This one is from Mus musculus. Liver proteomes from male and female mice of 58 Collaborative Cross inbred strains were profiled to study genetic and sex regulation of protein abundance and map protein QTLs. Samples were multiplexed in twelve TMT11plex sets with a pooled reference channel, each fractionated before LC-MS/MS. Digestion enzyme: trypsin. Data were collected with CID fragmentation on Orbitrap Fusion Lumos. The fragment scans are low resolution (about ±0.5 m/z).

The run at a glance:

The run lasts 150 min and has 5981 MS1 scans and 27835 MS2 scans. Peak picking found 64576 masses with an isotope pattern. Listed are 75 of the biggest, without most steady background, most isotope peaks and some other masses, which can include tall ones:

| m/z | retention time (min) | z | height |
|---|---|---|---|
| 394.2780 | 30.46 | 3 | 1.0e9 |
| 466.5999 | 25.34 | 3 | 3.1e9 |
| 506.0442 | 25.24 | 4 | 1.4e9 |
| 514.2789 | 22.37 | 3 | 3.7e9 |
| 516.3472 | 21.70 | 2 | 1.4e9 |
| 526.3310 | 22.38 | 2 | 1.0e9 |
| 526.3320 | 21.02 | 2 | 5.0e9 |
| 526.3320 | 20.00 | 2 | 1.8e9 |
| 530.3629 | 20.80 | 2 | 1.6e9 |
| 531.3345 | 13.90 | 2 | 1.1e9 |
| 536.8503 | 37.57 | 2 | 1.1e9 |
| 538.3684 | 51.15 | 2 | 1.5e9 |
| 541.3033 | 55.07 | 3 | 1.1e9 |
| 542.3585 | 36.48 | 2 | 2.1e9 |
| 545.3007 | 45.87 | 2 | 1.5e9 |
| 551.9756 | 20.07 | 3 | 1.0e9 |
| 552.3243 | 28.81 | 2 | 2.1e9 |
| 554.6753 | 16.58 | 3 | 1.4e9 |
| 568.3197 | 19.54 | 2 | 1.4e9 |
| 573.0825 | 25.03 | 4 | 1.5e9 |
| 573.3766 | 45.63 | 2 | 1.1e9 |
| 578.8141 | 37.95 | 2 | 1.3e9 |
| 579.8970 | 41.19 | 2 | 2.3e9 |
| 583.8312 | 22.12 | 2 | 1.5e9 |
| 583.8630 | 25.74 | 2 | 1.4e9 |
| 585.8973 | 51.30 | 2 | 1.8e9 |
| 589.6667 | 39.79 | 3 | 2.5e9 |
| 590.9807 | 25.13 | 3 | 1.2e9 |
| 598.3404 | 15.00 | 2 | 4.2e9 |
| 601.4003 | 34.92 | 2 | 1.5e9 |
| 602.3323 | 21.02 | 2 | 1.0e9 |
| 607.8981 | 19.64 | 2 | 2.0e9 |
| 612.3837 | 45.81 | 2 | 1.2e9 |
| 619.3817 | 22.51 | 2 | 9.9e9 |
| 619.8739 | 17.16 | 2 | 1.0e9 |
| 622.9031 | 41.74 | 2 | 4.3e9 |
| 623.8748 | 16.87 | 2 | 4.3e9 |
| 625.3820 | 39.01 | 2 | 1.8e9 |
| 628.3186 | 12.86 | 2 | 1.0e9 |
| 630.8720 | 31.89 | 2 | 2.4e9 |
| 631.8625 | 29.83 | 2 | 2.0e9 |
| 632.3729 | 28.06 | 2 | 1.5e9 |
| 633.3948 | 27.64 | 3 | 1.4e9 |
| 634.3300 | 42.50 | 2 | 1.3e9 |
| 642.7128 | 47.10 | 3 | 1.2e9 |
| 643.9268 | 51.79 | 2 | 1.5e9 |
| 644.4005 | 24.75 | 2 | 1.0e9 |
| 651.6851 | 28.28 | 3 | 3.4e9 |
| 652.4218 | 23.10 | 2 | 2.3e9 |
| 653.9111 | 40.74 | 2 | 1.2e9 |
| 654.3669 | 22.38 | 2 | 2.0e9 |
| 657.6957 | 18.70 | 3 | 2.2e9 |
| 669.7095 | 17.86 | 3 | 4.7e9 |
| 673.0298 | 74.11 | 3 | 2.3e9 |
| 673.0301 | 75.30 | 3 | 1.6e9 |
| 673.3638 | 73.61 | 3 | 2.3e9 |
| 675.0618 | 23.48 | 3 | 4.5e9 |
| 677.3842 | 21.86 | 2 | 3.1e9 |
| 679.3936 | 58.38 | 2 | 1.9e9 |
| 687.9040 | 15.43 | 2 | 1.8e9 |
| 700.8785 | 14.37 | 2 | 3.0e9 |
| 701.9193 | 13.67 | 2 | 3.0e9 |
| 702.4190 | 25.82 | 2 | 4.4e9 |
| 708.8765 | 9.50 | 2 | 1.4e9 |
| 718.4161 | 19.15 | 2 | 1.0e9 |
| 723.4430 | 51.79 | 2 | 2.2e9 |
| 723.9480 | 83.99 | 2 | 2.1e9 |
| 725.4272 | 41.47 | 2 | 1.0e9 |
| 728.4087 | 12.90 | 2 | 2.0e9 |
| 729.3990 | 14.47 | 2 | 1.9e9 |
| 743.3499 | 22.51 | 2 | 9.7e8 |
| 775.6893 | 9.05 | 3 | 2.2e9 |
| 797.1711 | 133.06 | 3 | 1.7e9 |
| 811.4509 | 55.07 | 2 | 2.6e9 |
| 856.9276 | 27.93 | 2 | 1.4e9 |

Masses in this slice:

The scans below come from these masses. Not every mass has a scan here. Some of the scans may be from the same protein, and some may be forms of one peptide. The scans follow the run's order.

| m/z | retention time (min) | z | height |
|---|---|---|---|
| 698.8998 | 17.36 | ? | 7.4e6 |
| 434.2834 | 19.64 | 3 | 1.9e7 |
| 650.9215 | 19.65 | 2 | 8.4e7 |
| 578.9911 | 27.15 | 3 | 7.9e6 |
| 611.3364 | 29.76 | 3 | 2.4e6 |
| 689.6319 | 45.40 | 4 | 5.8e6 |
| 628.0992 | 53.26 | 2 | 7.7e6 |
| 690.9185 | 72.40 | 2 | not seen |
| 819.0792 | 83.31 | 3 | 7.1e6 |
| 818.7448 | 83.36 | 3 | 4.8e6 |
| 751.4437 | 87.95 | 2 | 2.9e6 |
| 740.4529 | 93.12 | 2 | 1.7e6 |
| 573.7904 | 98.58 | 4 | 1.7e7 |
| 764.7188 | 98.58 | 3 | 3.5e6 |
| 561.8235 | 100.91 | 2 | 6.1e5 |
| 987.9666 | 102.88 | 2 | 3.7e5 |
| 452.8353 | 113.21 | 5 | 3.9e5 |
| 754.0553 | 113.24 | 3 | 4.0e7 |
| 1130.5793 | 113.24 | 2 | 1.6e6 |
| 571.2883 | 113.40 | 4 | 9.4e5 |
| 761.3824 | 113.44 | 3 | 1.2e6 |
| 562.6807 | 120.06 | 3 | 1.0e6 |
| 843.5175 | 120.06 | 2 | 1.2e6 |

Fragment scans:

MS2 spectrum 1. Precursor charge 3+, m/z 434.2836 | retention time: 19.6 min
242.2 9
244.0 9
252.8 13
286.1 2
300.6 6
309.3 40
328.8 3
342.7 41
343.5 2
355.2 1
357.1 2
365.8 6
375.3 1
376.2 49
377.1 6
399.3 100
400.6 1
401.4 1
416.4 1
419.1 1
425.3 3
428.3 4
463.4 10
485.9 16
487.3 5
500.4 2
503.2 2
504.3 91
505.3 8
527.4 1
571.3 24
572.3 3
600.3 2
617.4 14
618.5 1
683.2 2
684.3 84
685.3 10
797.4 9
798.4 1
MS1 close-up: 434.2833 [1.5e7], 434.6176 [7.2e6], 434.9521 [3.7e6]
Proposed sequence: (tmt)-QAAAILQK(tmt)
Est. probability: 0.95
Fragment matches: 252.8 y2++; 286.1 b4++; 309.3 y3++; 342.7 b5++; 365.8 y4++; 376.2 y1; 377.1 y1 13C; 399.3 b6++; 463.4 b7++; 487.3 y2-NH3; 500.4 b3; 504.3 y2; 505.3 y2 13C; 571.3 b4; 572.3 b4 13C; 600.3 y3-NH3; 617.4 y3; 618.5 y3 13C; 684.3 b5; 685.3 b5 13C; 797.4 b6; 798.4 b6 13C

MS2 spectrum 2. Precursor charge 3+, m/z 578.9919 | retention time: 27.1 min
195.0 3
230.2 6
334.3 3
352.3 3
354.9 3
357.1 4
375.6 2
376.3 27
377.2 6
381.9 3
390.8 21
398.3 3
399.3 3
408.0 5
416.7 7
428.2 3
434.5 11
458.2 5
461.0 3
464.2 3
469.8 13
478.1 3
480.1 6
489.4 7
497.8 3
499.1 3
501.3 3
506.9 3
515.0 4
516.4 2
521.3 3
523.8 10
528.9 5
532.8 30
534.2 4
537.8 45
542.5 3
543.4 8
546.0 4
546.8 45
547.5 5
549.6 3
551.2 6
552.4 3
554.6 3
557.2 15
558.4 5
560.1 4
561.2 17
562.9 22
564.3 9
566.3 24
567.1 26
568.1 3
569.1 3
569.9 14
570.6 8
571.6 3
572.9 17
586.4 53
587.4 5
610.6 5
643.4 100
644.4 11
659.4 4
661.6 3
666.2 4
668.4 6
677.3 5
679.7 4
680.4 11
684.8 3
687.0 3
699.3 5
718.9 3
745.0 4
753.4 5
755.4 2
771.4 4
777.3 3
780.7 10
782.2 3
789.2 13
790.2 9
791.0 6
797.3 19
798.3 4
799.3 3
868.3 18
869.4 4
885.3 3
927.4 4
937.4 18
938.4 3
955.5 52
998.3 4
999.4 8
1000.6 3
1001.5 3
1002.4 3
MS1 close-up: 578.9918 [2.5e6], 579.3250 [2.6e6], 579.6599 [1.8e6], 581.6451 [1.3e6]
Proposed sequence: (tmt)-FSGFEASHGPIK(tmt)
Est. probability: 0.99
Fragment matches: 376.3 y1; 390.8 y5++; 434.5 y6++; 464.2 b2; 469.8 y7++; 489.4 y2; 521.3 b3; 537.8 b8-H2O++; 546.8 b8++; 566.3 b9-H2O++; 572.9 precursor-H2O+++; 586.4 y3; 587.4 y3 13C; 643.4 y4; 644.4 y4 13C; 668.4 b4; 780.7 y5; 797.3 b5; 798.3 b5 13C; 868.3 b6; 869.4 b6 13C; 937.4 b7-H2O; 938.4 b7-H2O 13C; 955.5 b7

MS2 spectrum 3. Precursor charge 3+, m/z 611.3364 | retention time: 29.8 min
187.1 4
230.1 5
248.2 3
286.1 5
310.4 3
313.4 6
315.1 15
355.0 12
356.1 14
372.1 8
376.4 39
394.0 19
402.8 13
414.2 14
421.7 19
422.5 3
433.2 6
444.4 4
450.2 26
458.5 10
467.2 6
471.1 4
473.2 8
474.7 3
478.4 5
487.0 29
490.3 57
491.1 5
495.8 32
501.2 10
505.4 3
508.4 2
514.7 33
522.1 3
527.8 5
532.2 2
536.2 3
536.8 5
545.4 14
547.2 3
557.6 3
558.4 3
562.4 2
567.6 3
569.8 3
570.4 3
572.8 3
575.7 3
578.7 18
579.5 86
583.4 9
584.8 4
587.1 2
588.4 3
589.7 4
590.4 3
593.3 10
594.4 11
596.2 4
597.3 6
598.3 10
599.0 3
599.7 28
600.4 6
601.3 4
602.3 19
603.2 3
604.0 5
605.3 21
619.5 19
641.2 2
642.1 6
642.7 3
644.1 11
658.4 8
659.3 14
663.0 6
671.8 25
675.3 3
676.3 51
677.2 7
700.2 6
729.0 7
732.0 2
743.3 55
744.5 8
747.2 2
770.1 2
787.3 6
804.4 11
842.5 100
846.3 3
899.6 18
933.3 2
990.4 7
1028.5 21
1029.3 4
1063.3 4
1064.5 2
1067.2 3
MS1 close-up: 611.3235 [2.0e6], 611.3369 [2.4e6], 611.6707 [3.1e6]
Proposed sequence: (tmt)-EVWVVGEQGENK(tmt)
Est. probability: 0.99
Fragment matches: 376.4 y1; 402.8 y5++; 450.2 b6++; 473.2 y2-NH3; 490.3 y2; 491.1 y2 13C; 495.8 y7++; 514.7 b7++; 545.4 y8++; 578.7 b8++; 598.3 b9-H2O++; 602.3 y3-NH3; 603.2 y3-NH3 13C; 605.3 precursor-H2O+++; 619.5 y3; 658.4 y4-H2O; 659.3 y4-NH3; 671.8 b10++; 676.3 y4; 677.2 y4 13C; 743.3 b4; 804.4 y5; 842.5 b5; 899.6 b6; 990.4 y7; 1028.5 b7

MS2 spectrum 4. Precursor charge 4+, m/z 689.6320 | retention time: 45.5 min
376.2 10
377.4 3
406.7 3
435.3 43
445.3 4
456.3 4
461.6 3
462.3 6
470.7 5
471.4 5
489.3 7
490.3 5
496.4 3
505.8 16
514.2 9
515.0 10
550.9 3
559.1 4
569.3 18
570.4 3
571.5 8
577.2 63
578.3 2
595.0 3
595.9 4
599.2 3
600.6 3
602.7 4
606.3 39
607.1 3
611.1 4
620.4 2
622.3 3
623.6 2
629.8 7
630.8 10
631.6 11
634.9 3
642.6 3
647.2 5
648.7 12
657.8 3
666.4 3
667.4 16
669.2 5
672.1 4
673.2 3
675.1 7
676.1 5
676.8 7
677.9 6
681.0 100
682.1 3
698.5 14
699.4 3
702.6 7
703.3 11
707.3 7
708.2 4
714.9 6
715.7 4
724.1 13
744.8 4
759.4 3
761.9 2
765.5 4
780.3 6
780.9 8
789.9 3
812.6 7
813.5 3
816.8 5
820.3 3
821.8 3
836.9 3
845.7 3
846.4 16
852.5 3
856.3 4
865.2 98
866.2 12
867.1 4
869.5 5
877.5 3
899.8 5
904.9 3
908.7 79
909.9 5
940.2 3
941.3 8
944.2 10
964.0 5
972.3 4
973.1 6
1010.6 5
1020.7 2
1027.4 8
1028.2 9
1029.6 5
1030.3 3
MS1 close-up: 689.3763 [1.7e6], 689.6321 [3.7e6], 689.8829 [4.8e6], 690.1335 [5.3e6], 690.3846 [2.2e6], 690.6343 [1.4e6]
Proposed sequence: (tmt)-LLLENGASPNLATTAGHTPLHTAAR
Est. probability: 0.99
Fragment matches: 435.3 b6++; 456.3 b2; 569.3 b3; 570.4 b3 13C; 577.2 y17+++; 606.3 y18+++; 648.7 y20+++; 667.4 y13++; 698.5 b4; 699.4 b4 13C; 703.3 y14++ or b12-H2O++; 865.2 y17++; 869.5 b6; 908.7 y18++; 944.2 y19++

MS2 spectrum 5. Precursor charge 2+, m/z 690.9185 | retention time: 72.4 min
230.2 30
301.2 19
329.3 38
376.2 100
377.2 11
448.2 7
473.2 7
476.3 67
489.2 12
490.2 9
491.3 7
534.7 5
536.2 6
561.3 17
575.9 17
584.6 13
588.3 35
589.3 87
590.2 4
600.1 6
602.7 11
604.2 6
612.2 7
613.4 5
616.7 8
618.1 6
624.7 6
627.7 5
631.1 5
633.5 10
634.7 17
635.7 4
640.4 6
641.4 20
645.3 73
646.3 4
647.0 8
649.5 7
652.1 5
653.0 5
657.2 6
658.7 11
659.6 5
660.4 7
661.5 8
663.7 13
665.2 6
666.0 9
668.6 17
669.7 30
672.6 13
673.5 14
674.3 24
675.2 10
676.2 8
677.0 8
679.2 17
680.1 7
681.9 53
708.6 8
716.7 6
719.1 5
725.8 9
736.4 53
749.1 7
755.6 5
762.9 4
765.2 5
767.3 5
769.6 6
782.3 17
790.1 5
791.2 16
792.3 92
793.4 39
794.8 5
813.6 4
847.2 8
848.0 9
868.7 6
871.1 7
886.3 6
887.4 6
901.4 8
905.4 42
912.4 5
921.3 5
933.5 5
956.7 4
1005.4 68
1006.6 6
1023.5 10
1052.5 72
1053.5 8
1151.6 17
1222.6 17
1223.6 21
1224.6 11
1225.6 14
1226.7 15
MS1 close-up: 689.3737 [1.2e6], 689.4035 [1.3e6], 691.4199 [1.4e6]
Proposed sequence: (tmt)-VFIFGPDK(tmt)
Est. probability: 0.99
Fragment matches: 301.2 a1; 329.3 b1; 376.2 y1; 377.2 y1 13C; 448.2 a2; 473.2 y2-H2O; 476.3 b2; 561.3 a3; 588.3 y3; 589.3 b3; 590.2 b3 13C; 645.3 y4; 646.3 y4 13C; 681.9 precursor-H2O++; 736.4 b4; 792.3 y5; 887.4 y6-H2O; 905.4 y6; 1005.4 b7; 1006.6 b7 13C; 1052.5 y7; 1053.5 y7 13C

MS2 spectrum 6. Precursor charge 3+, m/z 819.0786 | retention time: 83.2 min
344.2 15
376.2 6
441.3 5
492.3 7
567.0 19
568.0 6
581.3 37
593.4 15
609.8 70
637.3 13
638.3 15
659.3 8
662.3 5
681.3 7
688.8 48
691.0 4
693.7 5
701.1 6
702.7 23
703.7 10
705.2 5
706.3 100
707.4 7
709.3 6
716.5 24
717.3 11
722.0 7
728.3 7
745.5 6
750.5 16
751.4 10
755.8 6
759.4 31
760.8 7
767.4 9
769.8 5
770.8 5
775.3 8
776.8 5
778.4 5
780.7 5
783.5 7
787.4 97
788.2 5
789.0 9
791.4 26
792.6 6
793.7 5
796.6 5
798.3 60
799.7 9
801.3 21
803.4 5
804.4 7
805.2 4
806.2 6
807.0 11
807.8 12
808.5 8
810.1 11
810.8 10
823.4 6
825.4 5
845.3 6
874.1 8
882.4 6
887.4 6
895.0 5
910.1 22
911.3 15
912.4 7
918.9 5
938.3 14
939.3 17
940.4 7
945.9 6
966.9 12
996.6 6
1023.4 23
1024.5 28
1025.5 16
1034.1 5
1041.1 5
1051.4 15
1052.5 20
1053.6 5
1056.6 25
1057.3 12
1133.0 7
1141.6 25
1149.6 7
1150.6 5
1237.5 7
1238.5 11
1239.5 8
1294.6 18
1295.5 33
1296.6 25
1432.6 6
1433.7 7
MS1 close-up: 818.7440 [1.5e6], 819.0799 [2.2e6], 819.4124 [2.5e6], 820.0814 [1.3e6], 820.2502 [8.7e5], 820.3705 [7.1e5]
Proposed sequence: (tmt)-NPPVLC(cam)LHGWLDNANSFDR at M+1
Est. probability: 0.95
Fragment matches: 344.2 b1; 441.3 b2; 581.3 b8++; 609.8 b9++; 637.3 b4; 638.3 y5; 702.7 b10++; 709.3 y6; 716.5 y12++; 750.5 b5; 759.4 b11++; 823.4 y7; 882.4 a6; 938.3 y8; 1023.4 b7; 1051.4 y9; 1237.5 y10; 1294.6 y11

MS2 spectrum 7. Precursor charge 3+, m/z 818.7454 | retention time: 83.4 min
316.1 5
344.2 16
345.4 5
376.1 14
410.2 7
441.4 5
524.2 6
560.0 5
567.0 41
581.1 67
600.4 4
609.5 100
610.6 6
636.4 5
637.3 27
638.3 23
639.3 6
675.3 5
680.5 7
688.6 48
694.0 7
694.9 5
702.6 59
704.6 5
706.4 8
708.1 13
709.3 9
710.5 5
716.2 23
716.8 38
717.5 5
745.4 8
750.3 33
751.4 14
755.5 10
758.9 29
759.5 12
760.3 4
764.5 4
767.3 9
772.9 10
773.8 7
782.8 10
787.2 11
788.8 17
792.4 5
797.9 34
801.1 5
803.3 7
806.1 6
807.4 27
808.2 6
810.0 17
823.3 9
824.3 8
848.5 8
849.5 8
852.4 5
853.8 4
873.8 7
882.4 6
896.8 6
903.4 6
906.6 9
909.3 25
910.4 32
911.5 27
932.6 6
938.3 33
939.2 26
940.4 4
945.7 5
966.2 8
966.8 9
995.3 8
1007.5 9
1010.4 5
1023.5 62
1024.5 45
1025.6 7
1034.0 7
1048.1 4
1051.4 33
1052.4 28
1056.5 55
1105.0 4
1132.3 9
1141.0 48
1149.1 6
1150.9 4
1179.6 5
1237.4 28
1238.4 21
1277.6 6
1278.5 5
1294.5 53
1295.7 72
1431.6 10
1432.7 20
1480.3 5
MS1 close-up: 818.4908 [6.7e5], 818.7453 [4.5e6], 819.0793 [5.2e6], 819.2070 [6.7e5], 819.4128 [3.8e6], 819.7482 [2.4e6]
Proposed sequence: (tmt)-NPPVLC(cam)LHGWLDNANSFDR
Est. probability: 0.99
Fragment matches: 316.1 a1; 344.2 b1; 524.2 y4; 581.1 b8++; 609.5 b9++; 637.3 b4; 702.6 b10++; 709.3 y6; 716.8 y12++; 750.3 b5; 751.4 b5 13C; 758.9 b11++; 772.9 y13++; 807.4 b12-H2O++; 823.3 y7; 882.4 a6; 909.3 y15++ or b14++; 910.4 b6; 938.3 y8; 939.2 y8 13C; 1007.5 y17++; 1023.5 b7; 1024.5 b7 13C; 1051.4 y9; 1141.0 b18++; 1237.4 y10; 1238.4 y10 13C; 1294.5 y11; 1431.6 y12

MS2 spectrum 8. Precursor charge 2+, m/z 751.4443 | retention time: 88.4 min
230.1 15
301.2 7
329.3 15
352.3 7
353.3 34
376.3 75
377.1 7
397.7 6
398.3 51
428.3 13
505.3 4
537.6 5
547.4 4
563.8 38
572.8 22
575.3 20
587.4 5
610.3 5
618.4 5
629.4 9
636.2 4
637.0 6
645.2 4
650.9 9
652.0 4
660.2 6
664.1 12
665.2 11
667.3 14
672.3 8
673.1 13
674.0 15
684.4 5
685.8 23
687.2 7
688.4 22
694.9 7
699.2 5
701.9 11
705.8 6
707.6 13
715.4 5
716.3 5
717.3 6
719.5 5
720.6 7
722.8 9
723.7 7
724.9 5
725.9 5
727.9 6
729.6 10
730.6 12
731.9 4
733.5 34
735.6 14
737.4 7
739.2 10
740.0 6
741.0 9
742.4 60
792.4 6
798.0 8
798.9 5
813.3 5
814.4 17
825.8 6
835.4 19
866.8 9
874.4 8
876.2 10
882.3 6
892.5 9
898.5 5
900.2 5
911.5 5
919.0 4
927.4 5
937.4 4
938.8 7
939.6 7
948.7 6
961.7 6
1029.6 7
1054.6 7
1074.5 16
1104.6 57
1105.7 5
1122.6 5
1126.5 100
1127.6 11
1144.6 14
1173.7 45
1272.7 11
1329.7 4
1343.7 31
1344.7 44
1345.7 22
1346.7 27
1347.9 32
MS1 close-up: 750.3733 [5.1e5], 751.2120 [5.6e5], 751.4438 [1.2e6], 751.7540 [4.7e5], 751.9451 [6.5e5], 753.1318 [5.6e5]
Against scan 5, the neutral mass is about 121.05 Da heavier. Shared peaks include that scan's b1 and y1. Moved by the same mass: scan 5's b7 to 1126.5 (b8 here), y7 to 1173.7 (y8 here).
Proposed sequence: (tmt)-VVFIFGPDK(tmt) with a sodium ion in place of a proton (+21.982 Da); the site is not settled
Est. probability: 0.90
Fragment matches: 301.2 a1; 329.3 b1; 376.3 y1; 428.3 b2; 547.4 a3; 575.3 b3; 587.4 y8++; 610.3 y3; 667.3 y4; 688.4 b4; 742.4 precursor-H2O++; 814.4 y5; 835.4 b5; 892.5 b6; 927.4 y6; 1074.5 y7; 1126.5 b8; 1127.6 b8 13C; 1173.7 y8

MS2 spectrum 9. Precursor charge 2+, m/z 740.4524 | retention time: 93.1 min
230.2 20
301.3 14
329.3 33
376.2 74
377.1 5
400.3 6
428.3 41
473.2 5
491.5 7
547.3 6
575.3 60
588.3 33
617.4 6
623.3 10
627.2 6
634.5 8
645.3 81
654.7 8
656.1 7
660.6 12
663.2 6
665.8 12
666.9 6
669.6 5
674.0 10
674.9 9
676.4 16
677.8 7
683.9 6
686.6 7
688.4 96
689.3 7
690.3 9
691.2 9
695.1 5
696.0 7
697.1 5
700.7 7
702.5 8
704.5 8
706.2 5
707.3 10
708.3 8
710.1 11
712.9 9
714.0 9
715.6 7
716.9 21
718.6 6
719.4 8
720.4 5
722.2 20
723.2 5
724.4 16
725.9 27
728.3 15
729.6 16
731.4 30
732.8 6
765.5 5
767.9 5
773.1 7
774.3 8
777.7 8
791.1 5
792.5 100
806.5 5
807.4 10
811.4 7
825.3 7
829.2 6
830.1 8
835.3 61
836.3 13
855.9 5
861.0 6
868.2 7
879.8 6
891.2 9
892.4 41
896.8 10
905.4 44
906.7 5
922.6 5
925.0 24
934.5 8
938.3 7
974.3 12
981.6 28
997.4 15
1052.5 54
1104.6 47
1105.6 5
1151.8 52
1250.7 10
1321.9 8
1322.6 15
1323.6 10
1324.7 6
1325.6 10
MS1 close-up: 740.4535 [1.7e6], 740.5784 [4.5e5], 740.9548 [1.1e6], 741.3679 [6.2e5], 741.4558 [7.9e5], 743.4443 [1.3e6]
Relative to scan 8, this peptide measures about 21.98 Da lighter. Shared peaks include that scan's b1, b2, b3, b4, b6 and y1. Moved by the same mass: that scan's b8 to 1104.6, y3 to 588.3, y4 to 645.3, y5 to 792.5, y6 to 905.4.
Proposed sequence: (tmt)-VVFIFGPDK(tmt)
Est. probability: 0.99
Fragment matches: 301.3 a1; 329.3 b1; 376.2 y1; 377.1 y1 13C; 400.3 a2; 428.3 b2; 473.2 y2-H2O; 547.3 a3; 575.3 b3; 588.3 y3; 645.3 y4; 688.4 b4; 689.3 b4 13C; 731.4 precursor-H2O++; 792.5 y5; 892.4 b6; 905.4 y6; 1052.5 y7; 1104.6 b8; 1105.6 b8 13C; 1151.8 y8

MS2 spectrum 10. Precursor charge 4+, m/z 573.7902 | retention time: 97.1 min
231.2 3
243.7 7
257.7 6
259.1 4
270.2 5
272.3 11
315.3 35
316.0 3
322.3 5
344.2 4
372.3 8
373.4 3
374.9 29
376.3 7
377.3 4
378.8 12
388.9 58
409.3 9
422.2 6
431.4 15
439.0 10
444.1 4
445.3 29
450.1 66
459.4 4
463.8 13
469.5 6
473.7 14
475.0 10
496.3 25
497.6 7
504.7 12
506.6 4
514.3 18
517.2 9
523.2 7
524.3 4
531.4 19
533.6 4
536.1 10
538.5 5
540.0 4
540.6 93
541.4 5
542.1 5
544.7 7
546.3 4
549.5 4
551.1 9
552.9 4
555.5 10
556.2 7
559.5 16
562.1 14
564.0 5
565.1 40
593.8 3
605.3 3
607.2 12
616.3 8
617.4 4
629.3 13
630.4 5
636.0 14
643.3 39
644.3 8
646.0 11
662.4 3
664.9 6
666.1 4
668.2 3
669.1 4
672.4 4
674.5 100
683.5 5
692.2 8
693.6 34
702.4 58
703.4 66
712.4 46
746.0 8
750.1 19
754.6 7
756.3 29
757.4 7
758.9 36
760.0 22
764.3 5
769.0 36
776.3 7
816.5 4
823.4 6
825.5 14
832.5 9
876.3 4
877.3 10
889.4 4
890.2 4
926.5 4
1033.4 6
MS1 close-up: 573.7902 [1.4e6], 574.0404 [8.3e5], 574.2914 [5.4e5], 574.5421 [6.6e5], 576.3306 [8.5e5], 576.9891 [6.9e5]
Proposed sequence: (tmt)-FHDFLGDSW(diox)GILFSHPR
Est. probability: 0.90
Fragment matches: 272.3 y2; 315.3 b3++; 378.8 y6++; 388.9 b4++; 409.3 y3; 445.3 b5++; 463.8 y8++; 473.7 b6++; 496.3 y4; 514.3 b2; 531.4 b7++; 555.5 y14+++; 616.3 y10++; 629.3 b3; 630.4 b3 13C; 643.3 y5; 644.3 y5 13C; 702.4 y12++; 703.4 b10-H2O++; 712.4 b10++; 750.1 y13-H2O++; 756.3 y6; 757.4 y6 13C; 758.9 y13++; 769.0 b11++; 776.3 b4; 825.5 b12++; 832.5 y14++; 889.4 b5; 926.5 y8

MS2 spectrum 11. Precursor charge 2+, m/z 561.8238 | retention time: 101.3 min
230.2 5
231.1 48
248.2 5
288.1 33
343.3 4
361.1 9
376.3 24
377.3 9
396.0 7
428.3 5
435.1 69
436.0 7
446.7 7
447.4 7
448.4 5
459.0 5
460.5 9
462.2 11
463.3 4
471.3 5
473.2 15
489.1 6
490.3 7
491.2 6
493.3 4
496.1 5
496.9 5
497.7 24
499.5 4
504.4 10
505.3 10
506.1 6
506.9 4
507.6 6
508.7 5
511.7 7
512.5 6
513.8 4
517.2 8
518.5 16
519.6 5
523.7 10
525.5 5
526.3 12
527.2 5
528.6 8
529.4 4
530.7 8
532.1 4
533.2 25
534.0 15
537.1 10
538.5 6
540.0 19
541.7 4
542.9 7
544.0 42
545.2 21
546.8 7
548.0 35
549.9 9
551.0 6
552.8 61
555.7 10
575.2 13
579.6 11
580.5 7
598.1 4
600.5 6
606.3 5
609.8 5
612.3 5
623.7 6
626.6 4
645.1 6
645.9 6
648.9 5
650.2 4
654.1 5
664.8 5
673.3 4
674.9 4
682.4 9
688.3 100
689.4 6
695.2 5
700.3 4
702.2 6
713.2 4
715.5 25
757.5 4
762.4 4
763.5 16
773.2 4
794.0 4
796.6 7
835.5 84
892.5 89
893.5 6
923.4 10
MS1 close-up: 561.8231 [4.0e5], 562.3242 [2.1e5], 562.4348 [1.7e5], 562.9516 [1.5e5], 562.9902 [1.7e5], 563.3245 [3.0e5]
Relative to scan 9, this peptide measures about 357.26 Da lighter. Recurring here: scan 9's b2, b3, b4 and b6. Moved by the same mass: scan 9's y3 to 231.1 (y2 here), y4 to 288.1 (y3 here), y5 to 435.1 (y4 here), y6 to 548.0 (y5 here).
Proposed sequence: (tmt)-VVFIFGPD
Est. probability: 0.98
Fragment matches: 231.1 y2; 288.1 y3; 428.3 b2; 435.1 y4; 436.0 y4 13C; 548.0 y5; 552.8 precursor-H2O++; 575.2 b3; 688.3 b4; 689.4 b4 13C; 835.5 b5; 892.5 b6; 893.5 b6 13C

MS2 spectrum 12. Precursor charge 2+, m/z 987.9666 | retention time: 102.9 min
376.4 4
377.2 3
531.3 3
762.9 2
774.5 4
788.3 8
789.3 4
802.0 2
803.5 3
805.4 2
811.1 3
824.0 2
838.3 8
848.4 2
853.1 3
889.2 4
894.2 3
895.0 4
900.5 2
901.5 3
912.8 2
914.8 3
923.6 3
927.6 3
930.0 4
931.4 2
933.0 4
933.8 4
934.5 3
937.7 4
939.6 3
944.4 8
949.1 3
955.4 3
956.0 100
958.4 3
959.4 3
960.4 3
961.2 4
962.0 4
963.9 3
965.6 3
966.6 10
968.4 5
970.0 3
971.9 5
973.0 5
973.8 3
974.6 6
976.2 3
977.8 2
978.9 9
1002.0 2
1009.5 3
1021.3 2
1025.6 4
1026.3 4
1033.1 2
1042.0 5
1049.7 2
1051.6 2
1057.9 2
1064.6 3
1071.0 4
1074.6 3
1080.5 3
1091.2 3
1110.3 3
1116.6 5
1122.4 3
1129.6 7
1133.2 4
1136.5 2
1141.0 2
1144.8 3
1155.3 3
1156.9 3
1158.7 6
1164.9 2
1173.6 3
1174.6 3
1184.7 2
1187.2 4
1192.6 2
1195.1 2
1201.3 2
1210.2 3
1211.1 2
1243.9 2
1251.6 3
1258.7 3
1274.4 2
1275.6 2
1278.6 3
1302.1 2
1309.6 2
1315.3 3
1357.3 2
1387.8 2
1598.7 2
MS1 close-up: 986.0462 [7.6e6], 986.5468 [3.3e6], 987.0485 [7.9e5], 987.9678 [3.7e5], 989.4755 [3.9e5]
Proposed sequence: no reliable match

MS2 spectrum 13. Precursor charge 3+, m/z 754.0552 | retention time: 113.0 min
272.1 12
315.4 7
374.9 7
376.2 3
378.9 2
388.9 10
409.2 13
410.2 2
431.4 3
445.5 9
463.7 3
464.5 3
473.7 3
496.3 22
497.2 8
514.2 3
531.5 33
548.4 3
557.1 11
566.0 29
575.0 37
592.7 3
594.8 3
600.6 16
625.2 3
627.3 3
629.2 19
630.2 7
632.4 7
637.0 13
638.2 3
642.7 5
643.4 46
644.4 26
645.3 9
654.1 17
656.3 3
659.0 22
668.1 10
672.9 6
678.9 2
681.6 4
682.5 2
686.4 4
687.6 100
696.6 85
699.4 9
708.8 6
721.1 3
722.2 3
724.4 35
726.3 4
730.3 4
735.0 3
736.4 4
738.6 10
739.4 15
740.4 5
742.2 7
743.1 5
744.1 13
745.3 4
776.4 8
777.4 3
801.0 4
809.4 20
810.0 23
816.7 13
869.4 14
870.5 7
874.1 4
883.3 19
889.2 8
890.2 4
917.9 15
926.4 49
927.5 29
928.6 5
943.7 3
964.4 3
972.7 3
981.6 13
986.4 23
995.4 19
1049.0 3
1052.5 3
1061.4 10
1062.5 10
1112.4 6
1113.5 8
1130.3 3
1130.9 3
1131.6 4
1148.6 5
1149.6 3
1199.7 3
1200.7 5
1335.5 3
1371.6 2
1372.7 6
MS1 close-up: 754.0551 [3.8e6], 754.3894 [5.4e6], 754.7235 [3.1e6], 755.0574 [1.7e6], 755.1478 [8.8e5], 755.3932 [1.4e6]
Relative to scan 10, the neutral mass is about 31.99 Da lighter. Shared peaks include scan 10's b4++, b5++, b7++, y2, y3, y4, y5 and y8++. Moved by the same mass, divided by the ion's charge: scan 10's b10++ to 696.6, b12++ to 809.4, y10++ to 600.6, y12++ to 686.4, y14++ to 816.7.
Proposed sequence: (tmt)-FHDFLGDSWGILFSHPR
Est. probability: 0.99
Fragment matches: 272.1 y2; 388.9 b4++; 409.2 y3; 410.2 y3 13C; 445.5 b5++; 463.7 y8++; 496.3 y4; 497.2 y4 13C; 514.2 b2; 531.5 b7++; 557.1 y9++; 575.0 b8++; 600.6 y10++; 625.2 y5-H2O; 629.2 b3; 630.2 b3 13C; 643.4 y5; 644.4 y5 13C; 659.0 b9-H2O++; 668.1 b9++; 686.4 y12++; 687.6 b10-H2O++; 696.6 b10++; 739.4 y6-NH3; 740.4 y6-NH3 13C; 776.4 b4; 777.4 b4 13C; 809.4 b12++; 816.7 y14++; 869.4 y7; 870.5 y7 13C; 883.3 b13++; 926.4 y8 or b14++; 995.4 b15++; 1061.4 b7; 1112.4 y9; 1148.6 b8; 1149.6 b8 13C; 1199.7 y10; 1371.6 y12

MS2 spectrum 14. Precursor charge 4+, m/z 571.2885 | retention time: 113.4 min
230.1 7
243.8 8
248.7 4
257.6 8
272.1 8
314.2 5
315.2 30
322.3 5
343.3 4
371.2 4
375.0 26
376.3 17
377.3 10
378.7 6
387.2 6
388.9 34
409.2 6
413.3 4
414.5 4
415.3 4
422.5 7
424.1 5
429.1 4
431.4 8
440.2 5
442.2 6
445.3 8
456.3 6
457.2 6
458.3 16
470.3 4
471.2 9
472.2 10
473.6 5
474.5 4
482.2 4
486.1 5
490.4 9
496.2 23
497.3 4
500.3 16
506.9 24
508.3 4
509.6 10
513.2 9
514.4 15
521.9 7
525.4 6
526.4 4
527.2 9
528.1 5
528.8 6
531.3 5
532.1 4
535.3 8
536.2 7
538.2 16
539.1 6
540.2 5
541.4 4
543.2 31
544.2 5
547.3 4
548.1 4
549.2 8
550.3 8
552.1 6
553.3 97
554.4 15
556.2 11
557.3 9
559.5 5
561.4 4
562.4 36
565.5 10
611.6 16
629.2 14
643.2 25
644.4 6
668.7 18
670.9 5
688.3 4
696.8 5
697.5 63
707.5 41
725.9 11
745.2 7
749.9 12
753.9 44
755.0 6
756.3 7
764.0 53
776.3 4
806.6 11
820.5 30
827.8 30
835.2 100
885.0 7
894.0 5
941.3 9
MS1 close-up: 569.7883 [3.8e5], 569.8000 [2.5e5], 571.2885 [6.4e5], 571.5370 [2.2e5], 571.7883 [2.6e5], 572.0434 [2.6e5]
Against scan 13, the neutral mass is about 21.98 Da heavier. Shared peaks include scan 13's b3, b4, b4++, b5++, y2, y3, y4 and y5. Shifted by that mass, divided by the ion's charge: scan 13's b10++ to 707.5, b12++ to 820.5, y12++ to 697.5, y14++ to 827.8.
Proposed sequence: (tmt)-FHDFLGDSWGILFSHPR, carrying a sodium ion in place of a proton (+21.982 Da) at an undetermined site
Est. probability: 0.90
Fragment matches: 257.6 b2++; 272.1 y2; 315.2 b3++; 388.9 b4++; 409.2 y3; 445.3 b5++; 496.2 y4; 497.3 y4 13C; 514.4 b2; 629.2 b3; 643.2 y5; 644.4 y5 13C; 668.7 y11++; 697.5 y12++; 707.5 b10++; 753.9 y13++; 756.3 y6; 764.0 b11++; 776.3 b4; 820.5 b12++; 827.8 y14++

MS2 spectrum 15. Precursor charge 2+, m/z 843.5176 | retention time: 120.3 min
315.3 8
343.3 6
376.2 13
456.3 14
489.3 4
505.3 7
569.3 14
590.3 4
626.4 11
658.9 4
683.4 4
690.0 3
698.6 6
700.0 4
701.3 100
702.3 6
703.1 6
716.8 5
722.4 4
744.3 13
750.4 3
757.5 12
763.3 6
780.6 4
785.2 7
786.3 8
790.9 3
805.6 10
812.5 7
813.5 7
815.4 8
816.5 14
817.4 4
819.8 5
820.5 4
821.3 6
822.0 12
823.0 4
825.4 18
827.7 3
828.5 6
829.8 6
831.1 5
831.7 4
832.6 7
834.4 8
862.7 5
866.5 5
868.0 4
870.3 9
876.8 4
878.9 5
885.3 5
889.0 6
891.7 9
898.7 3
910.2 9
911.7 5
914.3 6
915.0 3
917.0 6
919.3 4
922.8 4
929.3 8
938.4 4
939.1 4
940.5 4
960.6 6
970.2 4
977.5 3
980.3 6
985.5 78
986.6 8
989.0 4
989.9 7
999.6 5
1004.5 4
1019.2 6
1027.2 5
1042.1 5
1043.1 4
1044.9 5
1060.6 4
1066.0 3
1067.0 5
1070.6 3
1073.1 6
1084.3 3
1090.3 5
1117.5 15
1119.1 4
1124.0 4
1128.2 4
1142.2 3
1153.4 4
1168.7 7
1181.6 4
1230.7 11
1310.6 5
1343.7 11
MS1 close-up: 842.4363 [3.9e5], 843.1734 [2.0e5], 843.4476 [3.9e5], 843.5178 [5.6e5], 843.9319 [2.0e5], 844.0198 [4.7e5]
Proposed sequence: (tmt)-ILLGMLDPVEK(tmt)
Est. probability: 0.99
Fragment matches: 315.3 a1; 343.3 b1; 376.2 y1; 456.3 b2; 505.3 y2; 569.3 b3; 626.4 b4; 683.4 y4-H2O; 701.3 y4; 702.3 y4 13C; 757.5 b5; 816.5 y5; 817.4 y5 13C; 985.5 b7; 986.6 b7 13C; 1060.6 y7; 1117.5 y8; 1181.6 b9; 1230.7 y9; 1310.6 b10; 1343.7 y10

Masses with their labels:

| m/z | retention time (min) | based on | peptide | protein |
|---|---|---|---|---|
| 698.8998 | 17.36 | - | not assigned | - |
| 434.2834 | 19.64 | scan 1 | (tmt)-QAAAILQK(tmt) | Hyi |
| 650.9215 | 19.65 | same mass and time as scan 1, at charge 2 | (tmt)-QAAAILQK(tmt) | Hyi |
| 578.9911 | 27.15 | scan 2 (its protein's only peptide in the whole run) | (tmt)-FSGFEASHGPIK(tmt) | Ptprj (rests on one peptide) |
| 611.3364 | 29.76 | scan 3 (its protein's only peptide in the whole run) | (tmt)-EVWVVGEQGENK(tmt) | Uevld (rests on one peptide) |
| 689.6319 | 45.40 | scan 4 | (tmt)-LLLENGASPNLATTAGHTPLHTAAR | Ank1 |
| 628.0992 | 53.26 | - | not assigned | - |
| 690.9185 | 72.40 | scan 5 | (tmt)-VFIFGPDK(tmt) | Prdx6 |
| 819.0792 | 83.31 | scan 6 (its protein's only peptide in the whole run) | (tmt)-NPPVLC(cam)LHGWLDNANSFDR at M+1 | Serhl (rests on one peptide) |
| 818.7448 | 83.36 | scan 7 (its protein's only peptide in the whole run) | (tmt)-NPPVLC(cam)LHGWLDNANSFDR | Serhl (rests on one peptide) |
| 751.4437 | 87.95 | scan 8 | (tmt)-VVFIFGPDK(tmt) with a sodium ion in place of a proton (+21.982 Da); the site is not settled | Prdx6 |
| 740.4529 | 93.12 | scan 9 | (tmt)-VVFIFGPDK(tmt) | Prdx6 |
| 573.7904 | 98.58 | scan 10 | (tmt)-FHDFLGDSW(diox)GILFSHPR | Prdx6 |
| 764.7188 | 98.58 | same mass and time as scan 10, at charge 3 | (tmt)-FHDFLGDSW(diox)GILFSHPR | Prdx6 |
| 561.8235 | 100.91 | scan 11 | (tmt)-VVFIFGPD | Prdx6 |
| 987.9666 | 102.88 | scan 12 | not assigned | - |
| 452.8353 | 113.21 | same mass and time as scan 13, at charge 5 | (tmt)-FHDFLGDSWGILFSHPR | Prdx6 |
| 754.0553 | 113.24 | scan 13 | (tmt)-FHDFLGDSWGILFSHPR | Prdx6 |
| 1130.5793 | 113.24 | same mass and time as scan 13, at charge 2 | (tmt)-FHDFLGDSWGILFSHPR | Prdx6 |
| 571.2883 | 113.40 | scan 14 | (tmt)-FHDFLGDSWGILFSHPR with a sodium ion in place of a proton (+21.982 Da); the site is not settled | Prdx6 |
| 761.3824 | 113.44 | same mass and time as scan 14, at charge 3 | (tmt)-FHDFLGDSWGILFSHPR + a sodium ion in place of a proton (+21.982 Da) (site open) | Prdx6 |
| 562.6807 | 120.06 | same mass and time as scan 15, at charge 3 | (tmt)-ILLGMLDPVEK(tmt) | Prdx6 |
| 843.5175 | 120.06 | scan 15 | (tmt)-ILLGMLDPVEK(tmt) | Prdx6 |

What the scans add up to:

- Scans 5, 8, 9, 10, 11, 13, 14 and 15: 5 peptides of Peroxiredoxin-6 (Prdx6, O08709). These scans cover residues 25-41, 112-122 and 133-141 of its 224 residues.